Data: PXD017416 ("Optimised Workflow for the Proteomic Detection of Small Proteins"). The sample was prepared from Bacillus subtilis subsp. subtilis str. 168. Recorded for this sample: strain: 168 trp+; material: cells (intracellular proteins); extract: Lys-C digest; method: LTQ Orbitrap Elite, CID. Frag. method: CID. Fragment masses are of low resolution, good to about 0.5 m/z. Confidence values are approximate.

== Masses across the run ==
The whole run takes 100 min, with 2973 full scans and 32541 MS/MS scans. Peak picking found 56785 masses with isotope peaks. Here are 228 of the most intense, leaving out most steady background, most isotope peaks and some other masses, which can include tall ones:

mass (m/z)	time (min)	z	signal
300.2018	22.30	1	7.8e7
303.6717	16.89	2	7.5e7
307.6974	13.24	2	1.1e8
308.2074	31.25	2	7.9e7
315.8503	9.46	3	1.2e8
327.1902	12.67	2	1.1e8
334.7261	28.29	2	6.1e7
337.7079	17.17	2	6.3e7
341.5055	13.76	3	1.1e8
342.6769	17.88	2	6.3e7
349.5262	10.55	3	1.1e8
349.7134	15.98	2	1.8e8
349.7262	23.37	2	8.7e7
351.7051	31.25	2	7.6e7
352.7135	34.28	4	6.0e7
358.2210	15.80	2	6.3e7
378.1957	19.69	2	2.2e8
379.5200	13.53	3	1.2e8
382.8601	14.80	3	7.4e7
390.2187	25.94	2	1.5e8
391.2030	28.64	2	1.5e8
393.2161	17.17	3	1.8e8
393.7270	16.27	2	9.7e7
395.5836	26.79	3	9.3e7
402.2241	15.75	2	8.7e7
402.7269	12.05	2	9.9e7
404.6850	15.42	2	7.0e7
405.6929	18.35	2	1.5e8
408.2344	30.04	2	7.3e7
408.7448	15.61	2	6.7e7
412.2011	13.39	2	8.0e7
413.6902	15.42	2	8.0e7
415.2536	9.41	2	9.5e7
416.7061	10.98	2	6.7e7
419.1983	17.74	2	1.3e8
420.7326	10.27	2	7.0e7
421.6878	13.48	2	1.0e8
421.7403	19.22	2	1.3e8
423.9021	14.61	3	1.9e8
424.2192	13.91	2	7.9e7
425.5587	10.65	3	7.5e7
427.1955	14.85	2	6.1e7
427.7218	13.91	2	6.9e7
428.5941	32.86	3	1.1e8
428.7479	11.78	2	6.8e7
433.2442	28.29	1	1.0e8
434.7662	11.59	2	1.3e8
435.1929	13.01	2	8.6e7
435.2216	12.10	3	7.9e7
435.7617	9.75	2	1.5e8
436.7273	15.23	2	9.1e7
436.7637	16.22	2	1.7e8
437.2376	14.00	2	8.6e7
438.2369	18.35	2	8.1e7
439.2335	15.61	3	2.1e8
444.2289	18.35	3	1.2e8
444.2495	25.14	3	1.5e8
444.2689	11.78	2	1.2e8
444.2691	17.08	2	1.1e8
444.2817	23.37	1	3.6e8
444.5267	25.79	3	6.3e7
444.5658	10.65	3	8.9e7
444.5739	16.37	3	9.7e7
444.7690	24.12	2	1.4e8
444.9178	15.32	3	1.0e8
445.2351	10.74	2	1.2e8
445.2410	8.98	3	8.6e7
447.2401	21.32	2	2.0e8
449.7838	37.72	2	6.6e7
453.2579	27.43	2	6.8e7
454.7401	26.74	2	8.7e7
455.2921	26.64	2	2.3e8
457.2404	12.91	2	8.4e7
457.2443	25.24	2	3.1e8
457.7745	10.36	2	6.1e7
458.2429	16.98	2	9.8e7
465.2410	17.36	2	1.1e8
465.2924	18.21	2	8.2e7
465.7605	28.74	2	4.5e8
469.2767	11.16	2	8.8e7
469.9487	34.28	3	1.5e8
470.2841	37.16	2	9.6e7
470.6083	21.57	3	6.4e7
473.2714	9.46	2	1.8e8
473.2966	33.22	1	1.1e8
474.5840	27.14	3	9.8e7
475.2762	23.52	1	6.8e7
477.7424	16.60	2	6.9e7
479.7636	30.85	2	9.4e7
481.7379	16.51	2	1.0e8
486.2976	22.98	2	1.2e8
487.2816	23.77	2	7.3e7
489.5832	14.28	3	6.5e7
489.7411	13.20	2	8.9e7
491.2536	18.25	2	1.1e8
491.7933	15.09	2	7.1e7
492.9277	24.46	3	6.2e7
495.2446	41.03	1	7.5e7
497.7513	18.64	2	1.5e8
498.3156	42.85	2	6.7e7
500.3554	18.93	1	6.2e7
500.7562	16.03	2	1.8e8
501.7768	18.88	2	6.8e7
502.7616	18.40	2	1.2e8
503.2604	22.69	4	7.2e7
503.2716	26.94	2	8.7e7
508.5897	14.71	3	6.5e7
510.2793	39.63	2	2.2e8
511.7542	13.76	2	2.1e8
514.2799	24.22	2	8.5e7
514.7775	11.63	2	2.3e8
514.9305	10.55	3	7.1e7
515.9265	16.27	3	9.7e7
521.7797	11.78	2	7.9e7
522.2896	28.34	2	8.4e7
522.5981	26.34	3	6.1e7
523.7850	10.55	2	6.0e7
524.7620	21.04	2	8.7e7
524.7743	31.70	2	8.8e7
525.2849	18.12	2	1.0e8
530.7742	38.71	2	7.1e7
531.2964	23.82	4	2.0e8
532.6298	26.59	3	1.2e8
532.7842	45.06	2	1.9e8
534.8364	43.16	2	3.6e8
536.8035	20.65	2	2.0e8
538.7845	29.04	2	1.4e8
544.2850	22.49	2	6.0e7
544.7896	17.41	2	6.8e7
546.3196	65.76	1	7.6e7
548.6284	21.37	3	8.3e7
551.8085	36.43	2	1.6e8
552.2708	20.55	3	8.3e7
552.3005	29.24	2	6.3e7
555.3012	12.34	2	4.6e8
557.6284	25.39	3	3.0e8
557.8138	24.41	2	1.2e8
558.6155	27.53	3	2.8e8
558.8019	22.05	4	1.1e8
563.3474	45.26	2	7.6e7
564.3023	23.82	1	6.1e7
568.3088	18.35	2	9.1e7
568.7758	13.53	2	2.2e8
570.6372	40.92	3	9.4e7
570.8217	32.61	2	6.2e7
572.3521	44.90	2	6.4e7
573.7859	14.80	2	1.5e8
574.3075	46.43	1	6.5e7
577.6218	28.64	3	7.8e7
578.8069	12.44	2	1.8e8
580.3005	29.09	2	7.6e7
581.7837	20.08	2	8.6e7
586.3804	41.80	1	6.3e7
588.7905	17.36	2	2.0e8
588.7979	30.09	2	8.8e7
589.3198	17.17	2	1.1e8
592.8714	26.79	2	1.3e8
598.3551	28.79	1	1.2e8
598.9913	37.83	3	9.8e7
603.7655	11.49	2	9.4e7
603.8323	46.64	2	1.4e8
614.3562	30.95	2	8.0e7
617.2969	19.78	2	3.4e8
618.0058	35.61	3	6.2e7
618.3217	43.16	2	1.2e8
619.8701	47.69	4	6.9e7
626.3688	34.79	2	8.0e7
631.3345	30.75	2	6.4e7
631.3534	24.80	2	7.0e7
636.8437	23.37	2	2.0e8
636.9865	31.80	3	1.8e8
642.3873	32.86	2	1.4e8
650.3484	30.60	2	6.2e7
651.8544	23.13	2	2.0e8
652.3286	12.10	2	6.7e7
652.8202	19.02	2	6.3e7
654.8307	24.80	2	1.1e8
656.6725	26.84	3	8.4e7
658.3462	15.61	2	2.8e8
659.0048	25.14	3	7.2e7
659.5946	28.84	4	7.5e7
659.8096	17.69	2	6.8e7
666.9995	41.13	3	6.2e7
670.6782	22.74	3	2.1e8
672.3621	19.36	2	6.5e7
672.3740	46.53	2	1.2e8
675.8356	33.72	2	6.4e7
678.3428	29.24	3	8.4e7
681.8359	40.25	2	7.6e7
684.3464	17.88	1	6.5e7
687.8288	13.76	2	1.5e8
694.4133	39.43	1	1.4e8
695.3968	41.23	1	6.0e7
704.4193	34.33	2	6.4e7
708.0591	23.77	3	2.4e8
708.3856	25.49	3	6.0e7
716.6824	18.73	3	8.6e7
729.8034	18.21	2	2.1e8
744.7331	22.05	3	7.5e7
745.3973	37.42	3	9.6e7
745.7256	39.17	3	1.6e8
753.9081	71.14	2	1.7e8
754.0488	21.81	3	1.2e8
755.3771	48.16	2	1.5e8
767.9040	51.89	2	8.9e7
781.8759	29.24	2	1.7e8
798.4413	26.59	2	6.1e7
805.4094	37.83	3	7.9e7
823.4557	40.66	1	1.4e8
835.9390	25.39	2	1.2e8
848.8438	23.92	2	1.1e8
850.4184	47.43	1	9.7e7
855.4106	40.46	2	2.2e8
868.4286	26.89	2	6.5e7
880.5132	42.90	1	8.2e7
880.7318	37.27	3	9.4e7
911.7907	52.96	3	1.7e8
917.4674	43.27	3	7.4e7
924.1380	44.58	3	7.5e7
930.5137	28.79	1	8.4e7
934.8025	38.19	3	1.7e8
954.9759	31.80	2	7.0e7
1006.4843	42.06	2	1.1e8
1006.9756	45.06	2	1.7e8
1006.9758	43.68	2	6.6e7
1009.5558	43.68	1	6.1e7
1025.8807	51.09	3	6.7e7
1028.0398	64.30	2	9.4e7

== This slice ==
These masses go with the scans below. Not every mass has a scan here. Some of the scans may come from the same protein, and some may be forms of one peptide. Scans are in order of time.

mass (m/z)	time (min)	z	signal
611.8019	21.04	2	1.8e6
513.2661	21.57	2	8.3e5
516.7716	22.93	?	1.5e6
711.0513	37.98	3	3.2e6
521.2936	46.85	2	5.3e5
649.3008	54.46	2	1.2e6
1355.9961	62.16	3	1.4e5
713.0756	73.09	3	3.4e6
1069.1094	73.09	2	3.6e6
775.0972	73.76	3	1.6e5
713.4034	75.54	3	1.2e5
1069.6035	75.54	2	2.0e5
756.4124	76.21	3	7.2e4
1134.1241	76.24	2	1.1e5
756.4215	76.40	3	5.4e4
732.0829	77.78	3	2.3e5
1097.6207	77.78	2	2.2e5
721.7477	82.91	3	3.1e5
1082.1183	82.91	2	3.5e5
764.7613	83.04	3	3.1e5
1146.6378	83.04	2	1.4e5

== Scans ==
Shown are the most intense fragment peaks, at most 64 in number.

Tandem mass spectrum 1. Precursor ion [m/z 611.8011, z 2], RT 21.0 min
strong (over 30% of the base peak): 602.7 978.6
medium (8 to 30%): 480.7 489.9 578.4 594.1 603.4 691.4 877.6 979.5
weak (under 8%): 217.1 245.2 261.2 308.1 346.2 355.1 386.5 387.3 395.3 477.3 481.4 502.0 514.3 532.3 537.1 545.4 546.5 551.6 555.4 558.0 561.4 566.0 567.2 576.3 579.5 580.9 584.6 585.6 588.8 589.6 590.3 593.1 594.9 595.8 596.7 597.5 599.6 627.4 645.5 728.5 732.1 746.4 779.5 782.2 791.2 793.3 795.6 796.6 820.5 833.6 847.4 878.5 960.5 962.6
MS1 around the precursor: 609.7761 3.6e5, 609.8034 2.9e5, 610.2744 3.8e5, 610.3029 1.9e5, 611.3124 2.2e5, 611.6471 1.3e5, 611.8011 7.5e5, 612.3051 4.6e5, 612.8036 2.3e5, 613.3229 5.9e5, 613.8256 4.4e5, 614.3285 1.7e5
Ion assignments:
mz,ion
261.2,y2
477.3,y4
578.4,y5
691.4,y6
820.5,y7
877.6,y8
978.6,y9
489.9,y9^2
245.2,b2
532.3,b5
645.5,b6
746.4,b7
833.6,b8
962.6,b9
561.4,y5-17
960.5,y9-18
514.3,b5-18
627.4,b6-18
728.5,b7-18
602.7,prec-18^2
579.5,y5 M+1
878.5,y8 M+1
979.5,y9 M+1
What it could be:
#1 LMTGEITSENK (almost certain)
Protein: Putative transition state regulator Abh (abh, P39758)

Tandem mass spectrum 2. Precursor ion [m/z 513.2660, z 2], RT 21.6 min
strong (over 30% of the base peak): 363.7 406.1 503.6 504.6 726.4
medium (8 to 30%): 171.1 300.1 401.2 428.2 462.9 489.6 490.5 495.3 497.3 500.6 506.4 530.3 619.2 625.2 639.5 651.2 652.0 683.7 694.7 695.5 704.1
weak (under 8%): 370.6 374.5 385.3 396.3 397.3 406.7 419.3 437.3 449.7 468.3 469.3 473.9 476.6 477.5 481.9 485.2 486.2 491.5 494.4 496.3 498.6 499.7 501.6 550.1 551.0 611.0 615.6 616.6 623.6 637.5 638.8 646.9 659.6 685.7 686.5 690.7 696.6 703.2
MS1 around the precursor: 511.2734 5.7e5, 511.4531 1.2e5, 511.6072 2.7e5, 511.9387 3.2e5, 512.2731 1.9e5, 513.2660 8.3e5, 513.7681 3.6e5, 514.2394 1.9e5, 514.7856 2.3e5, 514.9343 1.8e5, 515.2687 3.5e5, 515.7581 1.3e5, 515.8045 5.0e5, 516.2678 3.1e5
Ion assignments:
mz,ion
401.2,y3
530.3,y4
726.4,y6
363.7,y6^2
428.2,y7^2
171.1,b2
300.1,b3
625.2,b6
468.3,a5
504.6,prec-18^2
What it could be:
#1 GLEPVEPRE (almost certain)
Protein: Citrate synthase 2 (citZ, P39120)

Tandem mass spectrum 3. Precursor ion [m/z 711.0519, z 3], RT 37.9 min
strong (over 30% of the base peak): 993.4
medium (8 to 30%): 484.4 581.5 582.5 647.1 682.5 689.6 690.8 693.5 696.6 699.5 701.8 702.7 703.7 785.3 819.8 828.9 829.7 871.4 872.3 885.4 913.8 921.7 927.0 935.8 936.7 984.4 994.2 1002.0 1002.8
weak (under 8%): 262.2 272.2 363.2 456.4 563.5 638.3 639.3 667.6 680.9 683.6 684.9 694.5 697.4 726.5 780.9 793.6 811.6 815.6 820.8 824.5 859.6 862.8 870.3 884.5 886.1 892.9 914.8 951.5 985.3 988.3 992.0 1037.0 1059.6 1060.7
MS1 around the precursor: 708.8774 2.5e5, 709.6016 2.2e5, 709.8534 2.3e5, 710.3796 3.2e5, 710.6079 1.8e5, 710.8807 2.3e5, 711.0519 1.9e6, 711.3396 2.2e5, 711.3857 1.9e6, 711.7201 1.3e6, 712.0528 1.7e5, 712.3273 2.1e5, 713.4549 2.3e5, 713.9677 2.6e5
Ion assignments:
mz,ion
262.2,y2
363.2,y3
726.5,y6
824.5,y14^2
988.3,y17^2
272.2,b2
484.4,b4
581.5,b5
811.6,b7
582.5,b10^2
785.3,b13^2
828.9,b14^2
885.4,b15^2
935.8,b16^2
993.4,b17^2
951.5,y8-17
921.7,y16-18^2
What it could be:
#1 RDVIPETPVRIEYSLTDK (almost certain)
Protein: Uncharacterized HTH-type transcriptional regulator YvaP (yvaP, O32238)

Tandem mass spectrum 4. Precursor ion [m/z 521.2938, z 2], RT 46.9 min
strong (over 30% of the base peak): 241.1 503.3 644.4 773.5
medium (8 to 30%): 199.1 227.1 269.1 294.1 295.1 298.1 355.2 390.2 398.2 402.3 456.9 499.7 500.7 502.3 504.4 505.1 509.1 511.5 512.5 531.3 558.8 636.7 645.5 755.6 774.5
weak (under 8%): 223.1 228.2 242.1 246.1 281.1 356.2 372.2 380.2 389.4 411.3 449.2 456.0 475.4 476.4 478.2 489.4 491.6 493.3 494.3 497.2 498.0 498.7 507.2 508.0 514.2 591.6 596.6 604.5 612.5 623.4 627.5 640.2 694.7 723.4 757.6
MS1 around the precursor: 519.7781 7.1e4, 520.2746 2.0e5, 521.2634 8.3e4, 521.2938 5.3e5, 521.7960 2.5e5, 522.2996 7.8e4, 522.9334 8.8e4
Ion assignments:
mz,ion
246.1,y2
402.3,y4
531.3,y5
644.4,y6
773.5,y7
269.1,b2
398.2,b3
640.2,b5
380.2,b3-18
493.3,b4-18
241.1,a2
512.5,prec-18^2
645.5,y6 M+1
774.5,y7 M+1
What it could be:
#1 (+26)-ELELEGVVK (more likely than not)
Protein: Uncharacterized HTH-type transcriptional regulator YvaP (yvaP, O32238), if the peptide is right

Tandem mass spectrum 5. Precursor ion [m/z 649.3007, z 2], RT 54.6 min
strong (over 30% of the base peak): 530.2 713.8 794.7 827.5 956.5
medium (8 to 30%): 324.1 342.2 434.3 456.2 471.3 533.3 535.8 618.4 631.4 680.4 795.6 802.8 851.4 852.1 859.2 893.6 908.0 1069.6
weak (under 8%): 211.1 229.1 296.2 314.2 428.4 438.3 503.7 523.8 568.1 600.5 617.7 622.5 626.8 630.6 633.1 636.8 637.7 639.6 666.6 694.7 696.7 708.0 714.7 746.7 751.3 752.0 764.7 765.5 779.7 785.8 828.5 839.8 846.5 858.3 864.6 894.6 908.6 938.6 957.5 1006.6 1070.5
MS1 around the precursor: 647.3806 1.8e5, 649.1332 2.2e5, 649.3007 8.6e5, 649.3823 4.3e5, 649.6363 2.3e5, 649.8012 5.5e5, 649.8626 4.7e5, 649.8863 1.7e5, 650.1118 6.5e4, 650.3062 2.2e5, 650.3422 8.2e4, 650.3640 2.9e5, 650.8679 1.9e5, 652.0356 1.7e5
Ion assignments:
mz,ion
434.3,y4
533.3,y5
680.4,y6
827.5,y7
956.5,y8
1069.6,y9
229.1,b2
342.2,b3
471.3,b4
618.4,b5
765.5,b6
938.6,y8-18
211.1,b2-18
324.1,b3-18
846.5,b7-18
314.2,a3
828.5,y7 M+1
957.5,y8 M+1
1070.5,y9 M+1
What it could be:
#1 (+26)-DSIEFFVDGDK (more likely than not)
Protein: Putative transition state regulator Abh (abh, P39758), if the peptide is right

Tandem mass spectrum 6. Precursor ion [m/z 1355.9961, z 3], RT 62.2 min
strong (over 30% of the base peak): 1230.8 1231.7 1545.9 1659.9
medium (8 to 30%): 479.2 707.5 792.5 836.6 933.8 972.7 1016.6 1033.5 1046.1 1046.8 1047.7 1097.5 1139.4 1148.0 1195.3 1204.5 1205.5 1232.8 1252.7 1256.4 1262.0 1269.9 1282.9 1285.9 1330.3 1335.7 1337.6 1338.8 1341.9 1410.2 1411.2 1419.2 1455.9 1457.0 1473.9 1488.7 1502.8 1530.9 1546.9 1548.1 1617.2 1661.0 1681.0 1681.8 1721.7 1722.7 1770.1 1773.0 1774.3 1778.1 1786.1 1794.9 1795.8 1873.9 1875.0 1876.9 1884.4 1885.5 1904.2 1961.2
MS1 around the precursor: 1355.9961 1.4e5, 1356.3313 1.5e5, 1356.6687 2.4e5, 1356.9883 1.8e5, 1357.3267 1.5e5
Ion assignments:
mz,ion
707.5,y6
836.6,y7
1046.8,y9
1230.8,y11
1545.9,y14
1659.9,y15
1773.0,y16
1721.7,y30^2
1884.4,y33^2
1285.9,b11
1455.9,b13
1770.1,b16
1097.5,b19^2
1204.5,b21^2
1341.9,y12-18
1195.3,b21-18^2
1148.0,b20^2 or y30^3
1047.7,y9 M+1
1231.7,y11 M+1
1457.0,b13 M+1
1546.9,y14 M+1
1661.0,y15 M+1
What it could be:
#1 GLEPVEPREDYGIAENFLYTLNGEEPSPIEVEAFNK (highly likely)
Protein: Citrate synthase 2 (citZ, P39120)

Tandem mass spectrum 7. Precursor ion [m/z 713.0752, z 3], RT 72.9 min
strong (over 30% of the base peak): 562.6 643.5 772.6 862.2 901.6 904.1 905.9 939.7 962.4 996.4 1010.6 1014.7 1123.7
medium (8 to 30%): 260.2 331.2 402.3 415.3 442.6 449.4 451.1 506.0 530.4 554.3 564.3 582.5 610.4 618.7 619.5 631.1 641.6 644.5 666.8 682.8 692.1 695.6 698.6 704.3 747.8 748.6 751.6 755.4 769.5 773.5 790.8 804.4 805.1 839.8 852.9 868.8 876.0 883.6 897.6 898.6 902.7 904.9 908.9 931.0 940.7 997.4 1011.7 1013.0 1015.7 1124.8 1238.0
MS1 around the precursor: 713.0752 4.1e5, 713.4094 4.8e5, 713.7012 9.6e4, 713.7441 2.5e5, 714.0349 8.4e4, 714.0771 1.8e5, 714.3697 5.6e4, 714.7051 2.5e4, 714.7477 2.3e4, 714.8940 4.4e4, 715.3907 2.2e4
Ion assignments:
mz,ion
260.2,y2
331.2,y3
402.3,y4
530.4,y5
643.5,y6
772.6,y7
901.6,y8
1014.7,y9
564.3,y10^2
862.2,y16^2
905.9,y17^2
962.4,y18^2
1013.0,y19^2
415.3,b4
769.5,b8
897.6,b9
1010.6,b10
506.0,b10^2
1123.7,b11
562.6,b11^2
868.8,b16^2
904.1,b17^2
939.7,b18^2
996.4,b19^2
883.6,y8-18
644.5,y6 M+1
773.5,y7 M+1
898.6,b9 M+1
902.7,y8 M+1
1011.7,b10 M+1
1015.7,y9 M+1
1124.8,b11 M+1
What it could be:
#1 ITLSPEGAQLLLEEIQAALK (almost certain)
Protein: Putative transition state regulator Abh (abh, P39758)

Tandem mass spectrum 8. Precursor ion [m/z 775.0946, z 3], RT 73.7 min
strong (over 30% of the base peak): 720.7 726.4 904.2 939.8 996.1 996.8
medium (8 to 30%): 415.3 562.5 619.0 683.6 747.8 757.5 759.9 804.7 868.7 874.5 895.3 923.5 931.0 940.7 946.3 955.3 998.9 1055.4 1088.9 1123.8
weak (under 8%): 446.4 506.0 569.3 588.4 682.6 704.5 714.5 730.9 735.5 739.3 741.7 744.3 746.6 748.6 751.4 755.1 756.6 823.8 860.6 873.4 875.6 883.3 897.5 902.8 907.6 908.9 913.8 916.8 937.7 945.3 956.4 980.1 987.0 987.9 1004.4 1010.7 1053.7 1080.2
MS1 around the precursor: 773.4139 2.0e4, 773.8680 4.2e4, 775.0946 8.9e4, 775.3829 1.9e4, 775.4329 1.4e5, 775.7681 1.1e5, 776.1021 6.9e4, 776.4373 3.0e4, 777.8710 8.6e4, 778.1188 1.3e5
Ion assignments:
mz,ion
446.4,y3
588.4,y5
955.3,y17^2
998.9,y18^2
1055.4,y19^2
415.3,b4
897.5,b9
1010.7,b10
1123.8,b11
562.5,b11^2
619.0,b12^2
683.6,b13^2
747.8,b14^2
868.7,b16^2
904.2,b17^2
939.8,b18^2
996.1,b19^2
946.3,y17-18^2
751.4,b8-18
804.7,b15^2 or y14-18^2
What it could be:
#1 ITLSPEGAQLLLEEIQAALKE(cam) (less likely)
#2 ITLSPEGAQLLLEEIQAALK(cam)E (less likely)
The peaks do not settle the modification site.
Protein: Putative transition state regulator Abh (abh, P39758), if the peptide is right

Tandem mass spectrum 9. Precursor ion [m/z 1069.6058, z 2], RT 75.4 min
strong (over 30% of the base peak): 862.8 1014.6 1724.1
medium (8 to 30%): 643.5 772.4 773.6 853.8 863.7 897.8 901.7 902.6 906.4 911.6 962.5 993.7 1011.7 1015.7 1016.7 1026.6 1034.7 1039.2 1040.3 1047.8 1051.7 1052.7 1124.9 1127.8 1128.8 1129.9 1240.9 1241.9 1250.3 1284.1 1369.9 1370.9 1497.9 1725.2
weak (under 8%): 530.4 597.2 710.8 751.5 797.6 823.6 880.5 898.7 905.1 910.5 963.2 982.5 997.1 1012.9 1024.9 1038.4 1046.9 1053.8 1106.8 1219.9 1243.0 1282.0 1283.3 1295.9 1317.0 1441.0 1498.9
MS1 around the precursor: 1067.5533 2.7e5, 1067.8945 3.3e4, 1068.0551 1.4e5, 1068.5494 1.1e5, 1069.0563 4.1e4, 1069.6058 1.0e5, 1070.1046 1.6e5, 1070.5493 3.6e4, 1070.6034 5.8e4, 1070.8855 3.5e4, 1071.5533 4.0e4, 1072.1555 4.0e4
Against scan 7, the neutral mass is about 0.99 Da heavier. Recurring here: that scan's y5, y6, y7, y8, y9 and y18^2.
Ion assignments:
mz,ion
530.4,y5
643.5,y6
772.4,y7
901.7,y8
1014.6,y9
1127.8,y10
1240.9,y11
1369.9,y12
1441.0,y13
1497.9,y14
1724.1,y16
862.8,y16^2
906.4,y17^2
962.5,y18^2
1011.7,b10
1124.9,b11
751.5,b8-18
880.5,b9-18
993.7,b10-18
1106.8,b11-18
1219.9,b12-18
773.6,y7 M+1
1015.7,y9 M+1
1241.9,y11 M+1
1370.9,y12 M+1
1498.9,y14 M+1
1725.2,y16 M+1
What it could be:
#1 ITLSPEGAQ(deam)LLLEEIQAALK (almost certain)
Protein: Putative transition state regulator Abh (abh, P39758)

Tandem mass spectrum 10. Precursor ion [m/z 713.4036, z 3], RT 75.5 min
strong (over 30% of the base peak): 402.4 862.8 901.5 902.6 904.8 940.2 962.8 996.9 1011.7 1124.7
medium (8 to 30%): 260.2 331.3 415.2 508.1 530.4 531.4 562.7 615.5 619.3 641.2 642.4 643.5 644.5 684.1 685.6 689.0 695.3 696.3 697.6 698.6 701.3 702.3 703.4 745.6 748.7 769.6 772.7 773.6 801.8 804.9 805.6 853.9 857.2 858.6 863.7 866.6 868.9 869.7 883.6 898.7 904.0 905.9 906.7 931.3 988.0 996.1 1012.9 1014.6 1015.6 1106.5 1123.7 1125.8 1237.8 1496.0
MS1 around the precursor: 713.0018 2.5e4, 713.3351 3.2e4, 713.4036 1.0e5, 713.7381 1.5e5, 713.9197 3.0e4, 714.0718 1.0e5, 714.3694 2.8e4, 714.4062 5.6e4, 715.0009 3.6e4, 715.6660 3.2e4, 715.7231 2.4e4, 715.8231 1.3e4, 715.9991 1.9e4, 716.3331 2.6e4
Same neutral mass as scan 9, at another charge and at about the same time. Recurring here: scan 9's b11, y5, y6, y7, y8, y9, y16^2 and y18^2.
Ion assignments:
mz,ion
260.2,y2
331.3,y3
402.4,y4
530.4,y5
643.5,y6
772.7,y7
901.5,y8
1014.6,y9
508.1,y9^2
685.6,y12^2
862.8,y16^2
962.8,y18^2
415.2,b4
698.6,b7
769.6,b8
898.7,b9
1011.7,b10
1124.7,b11
1237.8,b12
684.1,b13^2
1496.0,b14
748.7,b14^2
904.8,b17^2
940.2,b18^2
996.9,b19^2
883.6,y8-18
931.3,b18-18^2
804.9,b15^2 or y15-18^2
644.5,y6 M+1
902.6,y8 M+1
1012.9,b10 M+1
1015.6,y9 M+1
1125.8,b11 M+1
What it could be:
#1 ITLSPEGAQ(deam)LLLEEIQAALK (almost certain)
Protein: Putative transition state regulator Abh (abh, P39758)

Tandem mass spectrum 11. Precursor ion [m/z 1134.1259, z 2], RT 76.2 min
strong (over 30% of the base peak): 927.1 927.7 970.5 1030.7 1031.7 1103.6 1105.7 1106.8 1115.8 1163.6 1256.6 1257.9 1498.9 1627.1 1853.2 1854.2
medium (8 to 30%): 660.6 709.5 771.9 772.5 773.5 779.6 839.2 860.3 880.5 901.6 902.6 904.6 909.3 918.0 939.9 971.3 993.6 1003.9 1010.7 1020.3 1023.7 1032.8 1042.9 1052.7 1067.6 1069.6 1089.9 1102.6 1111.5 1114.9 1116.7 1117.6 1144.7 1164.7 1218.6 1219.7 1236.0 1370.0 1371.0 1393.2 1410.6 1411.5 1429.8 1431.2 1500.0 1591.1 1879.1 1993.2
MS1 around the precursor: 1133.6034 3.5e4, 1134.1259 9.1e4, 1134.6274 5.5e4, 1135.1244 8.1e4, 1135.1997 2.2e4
Relative to scan 9, the neutral mass is about 129.04 Da heavier. Moved by the same mass, divided by the ion's charge: that scan's y12 to 1498.9 (y13 here), y14 to 1627.1 (y15 here), y16 to 1853.2 (y17 here), y16^2 to 927.1 (y17^2 here), y17^2 to 970.5 (y18^2 here).
Ion assignments:
mz,ion
660.6,y6
1031.7,y9
1144.7,y10
1257.9,y11
1498.9,y13
1627.1,y15
1853.2,y17
927.1,y17^2
970.5,y18^2
1010.7,b10
1879.1,b18
880.5,b9-17
993.6,b10-17
1105.7,b11-18
1591.1,b15-17
1032.8,y9 M+1
1500.0,y13 M+1
1854.2,y17 M+1
What it could be:
#1 ITLSPEGAQLLLEEIQ(deam)AALKE (highly likely)
Protein: Putative transition state regulator Abh (abh, P39758)

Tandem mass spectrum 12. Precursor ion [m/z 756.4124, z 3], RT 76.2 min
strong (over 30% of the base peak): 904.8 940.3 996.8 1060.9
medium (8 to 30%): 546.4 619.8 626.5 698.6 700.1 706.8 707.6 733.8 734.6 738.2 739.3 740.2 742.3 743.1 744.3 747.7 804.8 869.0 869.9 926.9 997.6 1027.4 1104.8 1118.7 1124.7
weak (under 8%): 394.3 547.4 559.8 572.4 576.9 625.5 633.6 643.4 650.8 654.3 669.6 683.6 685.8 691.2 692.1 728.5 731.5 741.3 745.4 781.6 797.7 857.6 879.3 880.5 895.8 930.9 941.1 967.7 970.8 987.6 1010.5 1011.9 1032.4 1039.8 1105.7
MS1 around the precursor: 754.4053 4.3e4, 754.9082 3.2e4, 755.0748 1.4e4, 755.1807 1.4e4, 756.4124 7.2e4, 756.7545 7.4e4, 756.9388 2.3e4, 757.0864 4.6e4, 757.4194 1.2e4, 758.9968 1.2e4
Ion assignments:
mz,ion
926.9,y17^2
1027.4,y19^2
1010.5,b10
747.7,b14^2
804.8,b15^2
869.0,b16^2
904.8,b17^2
940.3,b18^2
996.8,b19^2
1060.9,b20^2
880.5,b9-17
What it could be:
#1 ITLSPEGAQLLLEEIQ(deam)AALKE (less likely)
#2 ITLSPEGAQ(deam)LLLEEIQAALKE (less likely)
The peaks do not settle the modification site.
Protein: Putative transition state regulator Abh (abh, P39758), if the peptide is right

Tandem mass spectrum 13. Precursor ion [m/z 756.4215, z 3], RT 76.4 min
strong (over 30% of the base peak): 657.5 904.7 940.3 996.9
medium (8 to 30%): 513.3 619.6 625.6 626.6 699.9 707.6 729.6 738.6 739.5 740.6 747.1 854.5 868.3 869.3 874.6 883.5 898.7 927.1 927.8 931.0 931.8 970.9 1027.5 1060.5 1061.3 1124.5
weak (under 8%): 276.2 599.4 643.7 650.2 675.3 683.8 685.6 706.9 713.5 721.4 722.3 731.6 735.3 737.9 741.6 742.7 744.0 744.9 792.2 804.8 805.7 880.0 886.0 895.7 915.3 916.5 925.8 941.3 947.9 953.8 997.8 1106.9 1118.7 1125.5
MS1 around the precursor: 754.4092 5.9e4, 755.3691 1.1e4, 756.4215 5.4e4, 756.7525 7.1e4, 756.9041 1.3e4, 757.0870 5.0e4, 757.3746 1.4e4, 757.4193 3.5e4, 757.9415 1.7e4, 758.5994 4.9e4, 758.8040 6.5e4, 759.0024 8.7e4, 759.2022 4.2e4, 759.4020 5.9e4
Ion assignments:
mz,ion
276.2,y2
685.6,y12^2
927.1,y17^2
970.9,y18^2
1027.5,y19^2
898.7,b9
1124.5,b11
619.6,b12^2
904.7,b17^2
940.3,b18^2
996.9,b19^2
1060.5,b20^2
513.3,y5-18
883.5,y8-18
739.5,b14-18^2
931.0,b18-18^2
1125.5,b11 M+1
What it could be:
#1 ITLSPEGAQ(deam)LLLEEIQAALKE (about even)
Protein: Putative transition state regulator Abh (abh, P39758), if the peptide is right

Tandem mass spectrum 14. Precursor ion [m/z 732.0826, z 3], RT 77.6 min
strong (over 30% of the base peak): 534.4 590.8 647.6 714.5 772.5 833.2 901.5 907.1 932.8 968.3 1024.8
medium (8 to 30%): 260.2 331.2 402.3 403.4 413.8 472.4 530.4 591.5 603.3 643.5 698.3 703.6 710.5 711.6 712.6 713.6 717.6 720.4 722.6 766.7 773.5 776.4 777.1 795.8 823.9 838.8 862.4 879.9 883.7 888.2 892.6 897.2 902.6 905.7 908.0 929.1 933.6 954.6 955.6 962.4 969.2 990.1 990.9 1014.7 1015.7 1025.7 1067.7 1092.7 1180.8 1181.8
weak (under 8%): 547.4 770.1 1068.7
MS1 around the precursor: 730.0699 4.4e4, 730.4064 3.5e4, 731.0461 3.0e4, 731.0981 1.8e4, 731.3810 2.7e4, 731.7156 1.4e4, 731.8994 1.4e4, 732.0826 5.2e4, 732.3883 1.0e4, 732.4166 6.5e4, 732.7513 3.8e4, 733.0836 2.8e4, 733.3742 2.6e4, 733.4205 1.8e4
Against scan 7, this peptide measures about 57.02 Da heavier. Shared peaks include scan 7's y4, y5, y6, y7, y8, y9, y17^2 and y18^2. Moved by the same mass, divided by the ion's charge: that scan's b4 to 472.4, b9 to 954.6, b10 to 1067.7, b10^2 to 534.4, b11 to 1180.8.
Ion assignments:
mz,ion
260.2,y2
331.2,y3
402.3,y4
530.4,y5
643.5,y6
772.5,y7
901.5,y8
1014.7,y9
720.4,y13^2
905.7,y17^2
962.4,y18^2
472.4,b4
954.6,b9
1067.7,b10
534.4,b10^2
1180.8,b11
590.8,b11^2
647.6,b12^2
833.2,b15^2
932.8,b17^2
968.3,b18^2
1024.8,b19^2
888.2,b16-18^2
403.4,y4 M+1
773.5,y7 M+1
902.6,y8 M+1
955.6,b9 M+1
1015.7,y9 M+1
1068.7,b10 M+1
1181.8,b11 M+1
What it could be:
#1 (cam)-ITLSPEGAQLLLEEIQAALK (about even)
Protein: Putative transition state regulator Abh (abh, P39758), if the peptide is right

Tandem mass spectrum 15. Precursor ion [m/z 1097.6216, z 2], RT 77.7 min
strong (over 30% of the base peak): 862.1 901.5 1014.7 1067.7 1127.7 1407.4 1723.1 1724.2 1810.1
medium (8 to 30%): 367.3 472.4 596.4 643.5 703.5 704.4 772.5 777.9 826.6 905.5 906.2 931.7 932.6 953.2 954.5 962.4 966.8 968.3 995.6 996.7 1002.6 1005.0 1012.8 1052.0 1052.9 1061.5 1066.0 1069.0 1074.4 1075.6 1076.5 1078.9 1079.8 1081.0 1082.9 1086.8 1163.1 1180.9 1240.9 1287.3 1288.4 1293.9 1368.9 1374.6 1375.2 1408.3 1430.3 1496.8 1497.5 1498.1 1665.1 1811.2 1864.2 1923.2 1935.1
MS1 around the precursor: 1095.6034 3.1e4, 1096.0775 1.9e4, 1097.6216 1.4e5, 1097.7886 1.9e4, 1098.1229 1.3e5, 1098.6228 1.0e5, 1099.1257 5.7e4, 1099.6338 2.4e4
Against scan 7, this peptide measures about 57.02 Da heavier. Shared peaks include that scan's y6, y7, y8, y9, y16^2, y18^2 and y19^2. Moved by the same mass: that scan's b4 to 472.4, b8 to 826.6, b10 to 1067.7, b11 to 1180.9.
Ion assignments:
mz,ion
643.5,y6
772.5,y7
901.5,y8
1014.7,y9
1127.7,y10
1240.9,y11
1368.9,y12
1723.1,y16
862.1,y16^2
1810.1,y17
1923.2,y18
962.4,y18^2
1012.8,y19^2
472.4,b4
826.6,b8
1067.7,b10
1180.9,b11
1293.9,b12
1665.1,b15
1864.2,b17
1935.1,b18
996.7,y9-18
367.3,b3-18
1724.2,y16 M+1
1811.2,y17 M+1
What it could be:
#1 (cam)-ITLSPEGAQLLLEEIQAALK (highly likely)
Protein: Putative transition state regulator Abh (abh, P39758)

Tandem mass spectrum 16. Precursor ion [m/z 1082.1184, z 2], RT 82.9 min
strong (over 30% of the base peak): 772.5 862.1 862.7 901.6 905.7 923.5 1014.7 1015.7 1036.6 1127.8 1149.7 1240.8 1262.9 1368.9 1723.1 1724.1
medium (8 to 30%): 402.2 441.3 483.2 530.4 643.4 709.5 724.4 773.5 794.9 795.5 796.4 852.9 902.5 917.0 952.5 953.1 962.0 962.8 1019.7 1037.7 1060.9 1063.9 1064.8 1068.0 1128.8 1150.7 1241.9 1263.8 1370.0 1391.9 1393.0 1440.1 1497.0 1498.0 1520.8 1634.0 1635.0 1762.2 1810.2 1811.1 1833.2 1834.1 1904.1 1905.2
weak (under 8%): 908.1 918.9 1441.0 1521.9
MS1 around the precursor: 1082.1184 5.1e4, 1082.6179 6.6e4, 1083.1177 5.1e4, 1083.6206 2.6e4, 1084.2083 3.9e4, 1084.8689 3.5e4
Relative to scan 7, this peptide measures about 26.02 Da heavier. The peaks in common include that scan's y4, y5, y6, y7, y8, y9, y16^2 and y17^2. Shifted by that mass: scan 7's b4 to 441.3, b8 to 795.5, b9 to 923.5, b10 to 1036.6, b11 to 1149.7.
Ion assignments:
mz,ion
402.2,y4
530.4,y5
643.4,y6
772.5,y7
901.6,y8
1014.7,y9
1127.8,y10
1240.8,y11
1368.9,y12
1497.0,y14
1723.1,y16
862.1,y16^2
1810.2,y17
905.7,y17^2
441.3,b4
724.4,b7
795.5,b8
923.5,b9
1036.6,b10
1149.7,b11
1262.9,b12
1391.9,b13
1520.8,b14
1634.0,b15
1833.2,b17
1904.1,b18
953.1,y18-18^2
1019.7,b10-17
773.5,y7 M+1
796.4,b8 M+1
902.5,y8 M+1
1015.7,y9 M+1
1037.7,b10 M+1
1128.8,y10 M+1
1150.7,b11 M+1
1241.9,y11 M+1
1263.8,b12 M+1
1370.0,y12 M+1
1393.0,b13 M+1
1498.0,y14 M+1
1521.9,b14 M+1
1635.0,b15 M+1
1724.1,y16 M+1
1811.1,y17 M+1
1834.1,b17 M+1
1905.2,b18 M+1
What it could be:
#1 (+26)-ITLSPEGAQLLLEEIQAALK (highly likely)
Protein: Putative transition state regulator Abh (abh, P39758)

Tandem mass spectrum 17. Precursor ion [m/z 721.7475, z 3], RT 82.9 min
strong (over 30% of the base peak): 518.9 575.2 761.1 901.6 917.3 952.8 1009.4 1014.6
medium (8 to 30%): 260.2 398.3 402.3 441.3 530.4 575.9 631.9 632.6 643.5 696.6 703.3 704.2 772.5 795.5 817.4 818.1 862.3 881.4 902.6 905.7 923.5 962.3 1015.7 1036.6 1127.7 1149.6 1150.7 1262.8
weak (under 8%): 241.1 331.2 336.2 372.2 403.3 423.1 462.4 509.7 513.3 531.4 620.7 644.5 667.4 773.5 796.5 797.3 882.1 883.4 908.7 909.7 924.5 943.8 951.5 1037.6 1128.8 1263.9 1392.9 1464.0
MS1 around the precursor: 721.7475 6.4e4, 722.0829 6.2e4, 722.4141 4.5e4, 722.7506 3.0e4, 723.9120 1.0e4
The same neutral mass as scan 16, in a different charge state and at about the same time. Shared peaks include that scan's y5, y6, y7, y8, y9, y10, y16^2 and y17^2.
Ion assignments:
mz,ion
260.2,y2
331.2,y3
402.3,y4
530.4,y5
643.5,y6
772.5,y7
901.6,y8
1014.6,y9
1127.7,y10
862.3,y16^2
905.7,y17^2
962.3,y18^2
241.1,b2
441.3,b4
667.4,b6
795.5,b8
398.3,b8^2
923.5,b9
1036.6,b10
518.9,b10^2
1149.6,b11
575.2,b11^2
1262.8,b12
631.9,b12^2
696.6,b13^2
761.1,b14^2
817.4,b15^2
881.4,b16^2
917.3,b17^2
952.8,b18^2
1009.4,b19^2
513.3,y5-17
883.4,y8-18
336.2,b3-18
509.7,b10-18^2
943.8,b18-18^2
403.3,y4 M+1
531.4,y5 M+1
644.5,y6 M+1
773.5,y7 M+1
796.5,b8 M+1
902.6,y8 M+1
924.5,b9 M+1
1015.7,y9 M+1
1037.6,b10 M+1
1128.8,y10 M+1
1150.7,b11 M+1
1263.9,b12 M+1
What it could be:
#1 (+26)-ITLSPEGAQLLLEEIQAALK (more likely than not)
Protein: Putative transition state regulator Abh (abh, P39758), if the peptide is right

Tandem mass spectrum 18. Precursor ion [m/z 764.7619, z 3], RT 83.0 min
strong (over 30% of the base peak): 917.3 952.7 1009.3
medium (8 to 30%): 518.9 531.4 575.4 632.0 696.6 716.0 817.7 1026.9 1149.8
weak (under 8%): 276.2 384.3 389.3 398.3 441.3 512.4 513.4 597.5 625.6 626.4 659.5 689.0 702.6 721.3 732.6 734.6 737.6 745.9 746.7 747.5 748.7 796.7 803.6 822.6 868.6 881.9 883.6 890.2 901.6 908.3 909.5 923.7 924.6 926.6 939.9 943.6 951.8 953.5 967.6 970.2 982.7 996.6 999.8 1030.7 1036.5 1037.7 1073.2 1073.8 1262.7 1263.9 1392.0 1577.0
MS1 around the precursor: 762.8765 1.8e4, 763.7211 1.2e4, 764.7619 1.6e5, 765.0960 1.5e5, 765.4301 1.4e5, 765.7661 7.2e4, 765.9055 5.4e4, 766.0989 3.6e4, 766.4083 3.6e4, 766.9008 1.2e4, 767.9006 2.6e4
Against scan 16, this peptide measures about 129.04 Da heavier. Recurring here: scan 16's b4, b9, b10, b11 and b12. Shifted by that mass, divided by the ion's charge: that scan's y4 to 531.4 (y5 here), y5 to 659.5 (y6 here), y7 to 901.6 (y8 here), y8 to 1030.7 (y9 here), y16^2 to 926.6 (y17^2 here).
Ion assignments:
mz,ion
276.2,y2
389.3,y3
531.4,y5
659.5,y6
901.6,y8
1030.7,y9
926.6,y17^2
970.2,y18^2
1026.9,y19^2
441.3,b4
923.7,b9
1036.5,b10
518.9,b10^2
1149.8,b11
575.4,b11^2
1262.7,b12
632.0,b12^2
696.6,b13^2
817.7,b15^2
917.3,b17^2
952.7,b18^2
1009.3,b19^2
1073.2,b20^2
883.6,y8-18
943.6,b18-18^2
924.6,b9 M+1
1037.7,b10 M+1
1263.9,b12 M+1
What it could be:
#1 (+26)-ITLSPEGAQLLLEEIQAALKE (more likely than not)
Protein: Putative transition state regulator Abh (abh, P39758), if the peptide is right

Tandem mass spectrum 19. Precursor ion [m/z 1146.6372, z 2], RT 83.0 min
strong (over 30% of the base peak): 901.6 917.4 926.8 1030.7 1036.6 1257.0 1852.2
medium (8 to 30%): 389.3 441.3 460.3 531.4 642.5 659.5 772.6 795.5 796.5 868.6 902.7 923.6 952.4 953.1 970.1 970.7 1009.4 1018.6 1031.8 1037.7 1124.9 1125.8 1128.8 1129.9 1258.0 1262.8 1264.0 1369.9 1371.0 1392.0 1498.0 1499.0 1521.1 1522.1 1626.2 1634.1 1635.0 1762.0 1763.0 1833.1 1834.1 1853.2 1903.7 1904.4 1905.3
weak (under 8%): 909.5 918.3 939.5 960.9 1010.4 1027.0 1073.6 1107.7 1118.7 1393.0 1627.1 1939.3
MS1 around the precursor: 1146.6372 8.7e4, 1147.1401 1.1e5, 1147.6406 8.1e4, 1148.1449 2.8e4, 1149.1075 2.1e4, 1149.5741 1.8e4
Relative to scan 16, this peptide measures about 129.04 Da heavier. Recurring here: that scan's b9, b10, b12, b13, b14, b15, b17 and b18. Shifted by that mass: scan 16's y4 to 531.4 (y5 here), y5 to 659.5 (y6 here), y6 to 772.6 (y7 here), y7 to 901.6 (y8 here), y8 to 1030.7 (y9 here).
Ion assignments:
mz,ion
389.3,y3
460.3,y4
531.4,y5
659.5,y6
772.6,y7
901.6,y8
1030.7,y9
1257.0,y11
1369.9,y12
1498.0,y13
1626.2,y15
1852.2,y17
926.8,y17^2
1939.3,y18
970.1,y18^2
1027.0,y19^2
441.3,b4
795.5,b8
923.6,b9
1036.6,b10
1262.8,b12
1392.0,b13
1521.1,b14
1634.1,b15
1762.0,b16
1833.1,b17
1904.4,b18
642.5,y6-17
1125.8,y10-18
1018.6,b10-18
796.5,b8 M+1
902.7,y8 M+1
1031.8,y9 M+1
1037.7,b10 M+1
1258.0,y11 M+1
1264.0,b12 M+1
1371.0,y12 M+1
1393.0,b13 M+1
1499.0,y13 M+1
1522.1,b14 M+1
1627.1,y15 M+1
1635.0,b15 M+1
1763.0,b16 M+1
1834.1,b17 M+1
1853.2,y17 M+1
1905.3,b18 M+1
What it could be:
#1 (+26)-ITLSPEGAQLLLEEIQAALKE (highly likely)
Protein: Putative transition state regulator Abh (abh, P39758)

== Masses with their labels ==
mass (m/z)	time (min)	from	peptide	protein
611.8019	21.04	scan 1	LMTGEITSENK	abh
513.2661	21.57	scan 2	GLEPVEPRE	citZ
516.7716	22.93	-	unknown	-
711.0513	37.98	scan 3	RDVIPETPVRIEYSLTDK	yvaP
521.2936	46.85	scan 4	(+26)-ELELEGVVK (uncertain)	yvaP, if the peptide is right
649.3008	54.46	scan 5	(+26)-DSIEFFVDGDK (uncertain)	abh, if the peptide is right
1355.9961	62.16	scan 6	GLEPVEPREDYGIAENFLYTLNGEEPSPIEVEAFNK	citZ
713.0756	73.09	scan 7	ITLSPEGAQLLLEEIQAALK	abh
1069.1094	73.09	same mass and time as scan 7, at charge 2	ITLSPEGAQLLLEEIQAALK	abh
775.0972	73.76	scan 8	ITLSPEGAQLLLEEIQAALKE(cam) (only a guess)	abh, if the peptide is right
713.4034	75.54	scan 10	ITLSPEGAQ(deam)LLLEEIQAALK	abh
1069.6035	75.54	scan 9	ITLSPEGAQ(deam)LLLEEIQAALK	abh
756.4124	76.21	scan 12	ITLSPEGAQLLLEEIQ(deam)AALKE (only a guess)	abh, if the peptide is right
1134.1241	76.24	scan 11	ITLSPEGAQLLLEEIQ(deam)AALKE	abh
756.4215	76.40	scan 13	ITLSPEGAQ(deam)LLLEEIQAALKE (only a guess)	abh, if the peptide is right
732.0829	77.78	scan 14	(cam)-ITLSPEGAQLLLEEIQAALK (uncertain)	abh, if the peptide is right
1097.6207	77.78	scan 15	(cam)-ITLSPEGAQLLLEEIQAALK	abh
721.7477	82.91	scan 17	(+26)-ITLSPEGAQLLLEEIQAALK (uncertain)	abh, if the peptide is right
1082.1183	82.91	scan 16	(+26)-ITLSPEGAQLLLEEIQAALK	abh
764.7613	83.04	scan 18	(+26)-ITLSPEGAQLLLEEIQAALKE (uncertain)	abh, if the peptide is right
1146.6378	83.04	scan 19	(+26)-ITLSPEGAQLLLEEIQAALKE	abh

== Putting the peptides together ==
- Scans 1, 7, 9, 10, 11, 15, 16 and 19: 3 peptides of Putative transition state regulator Abh (abh, P39758). These scans cover residues 55-65 and 72-92 of its 92 residues. Scans 5, 8, 12, 13, 14, 17 and 18 may belong here too.
- Scans 2 and 6: 2 peptides of Citrate synthase 2 (citZ, P39120). These scans cover residues 140-175 of its 372 residues.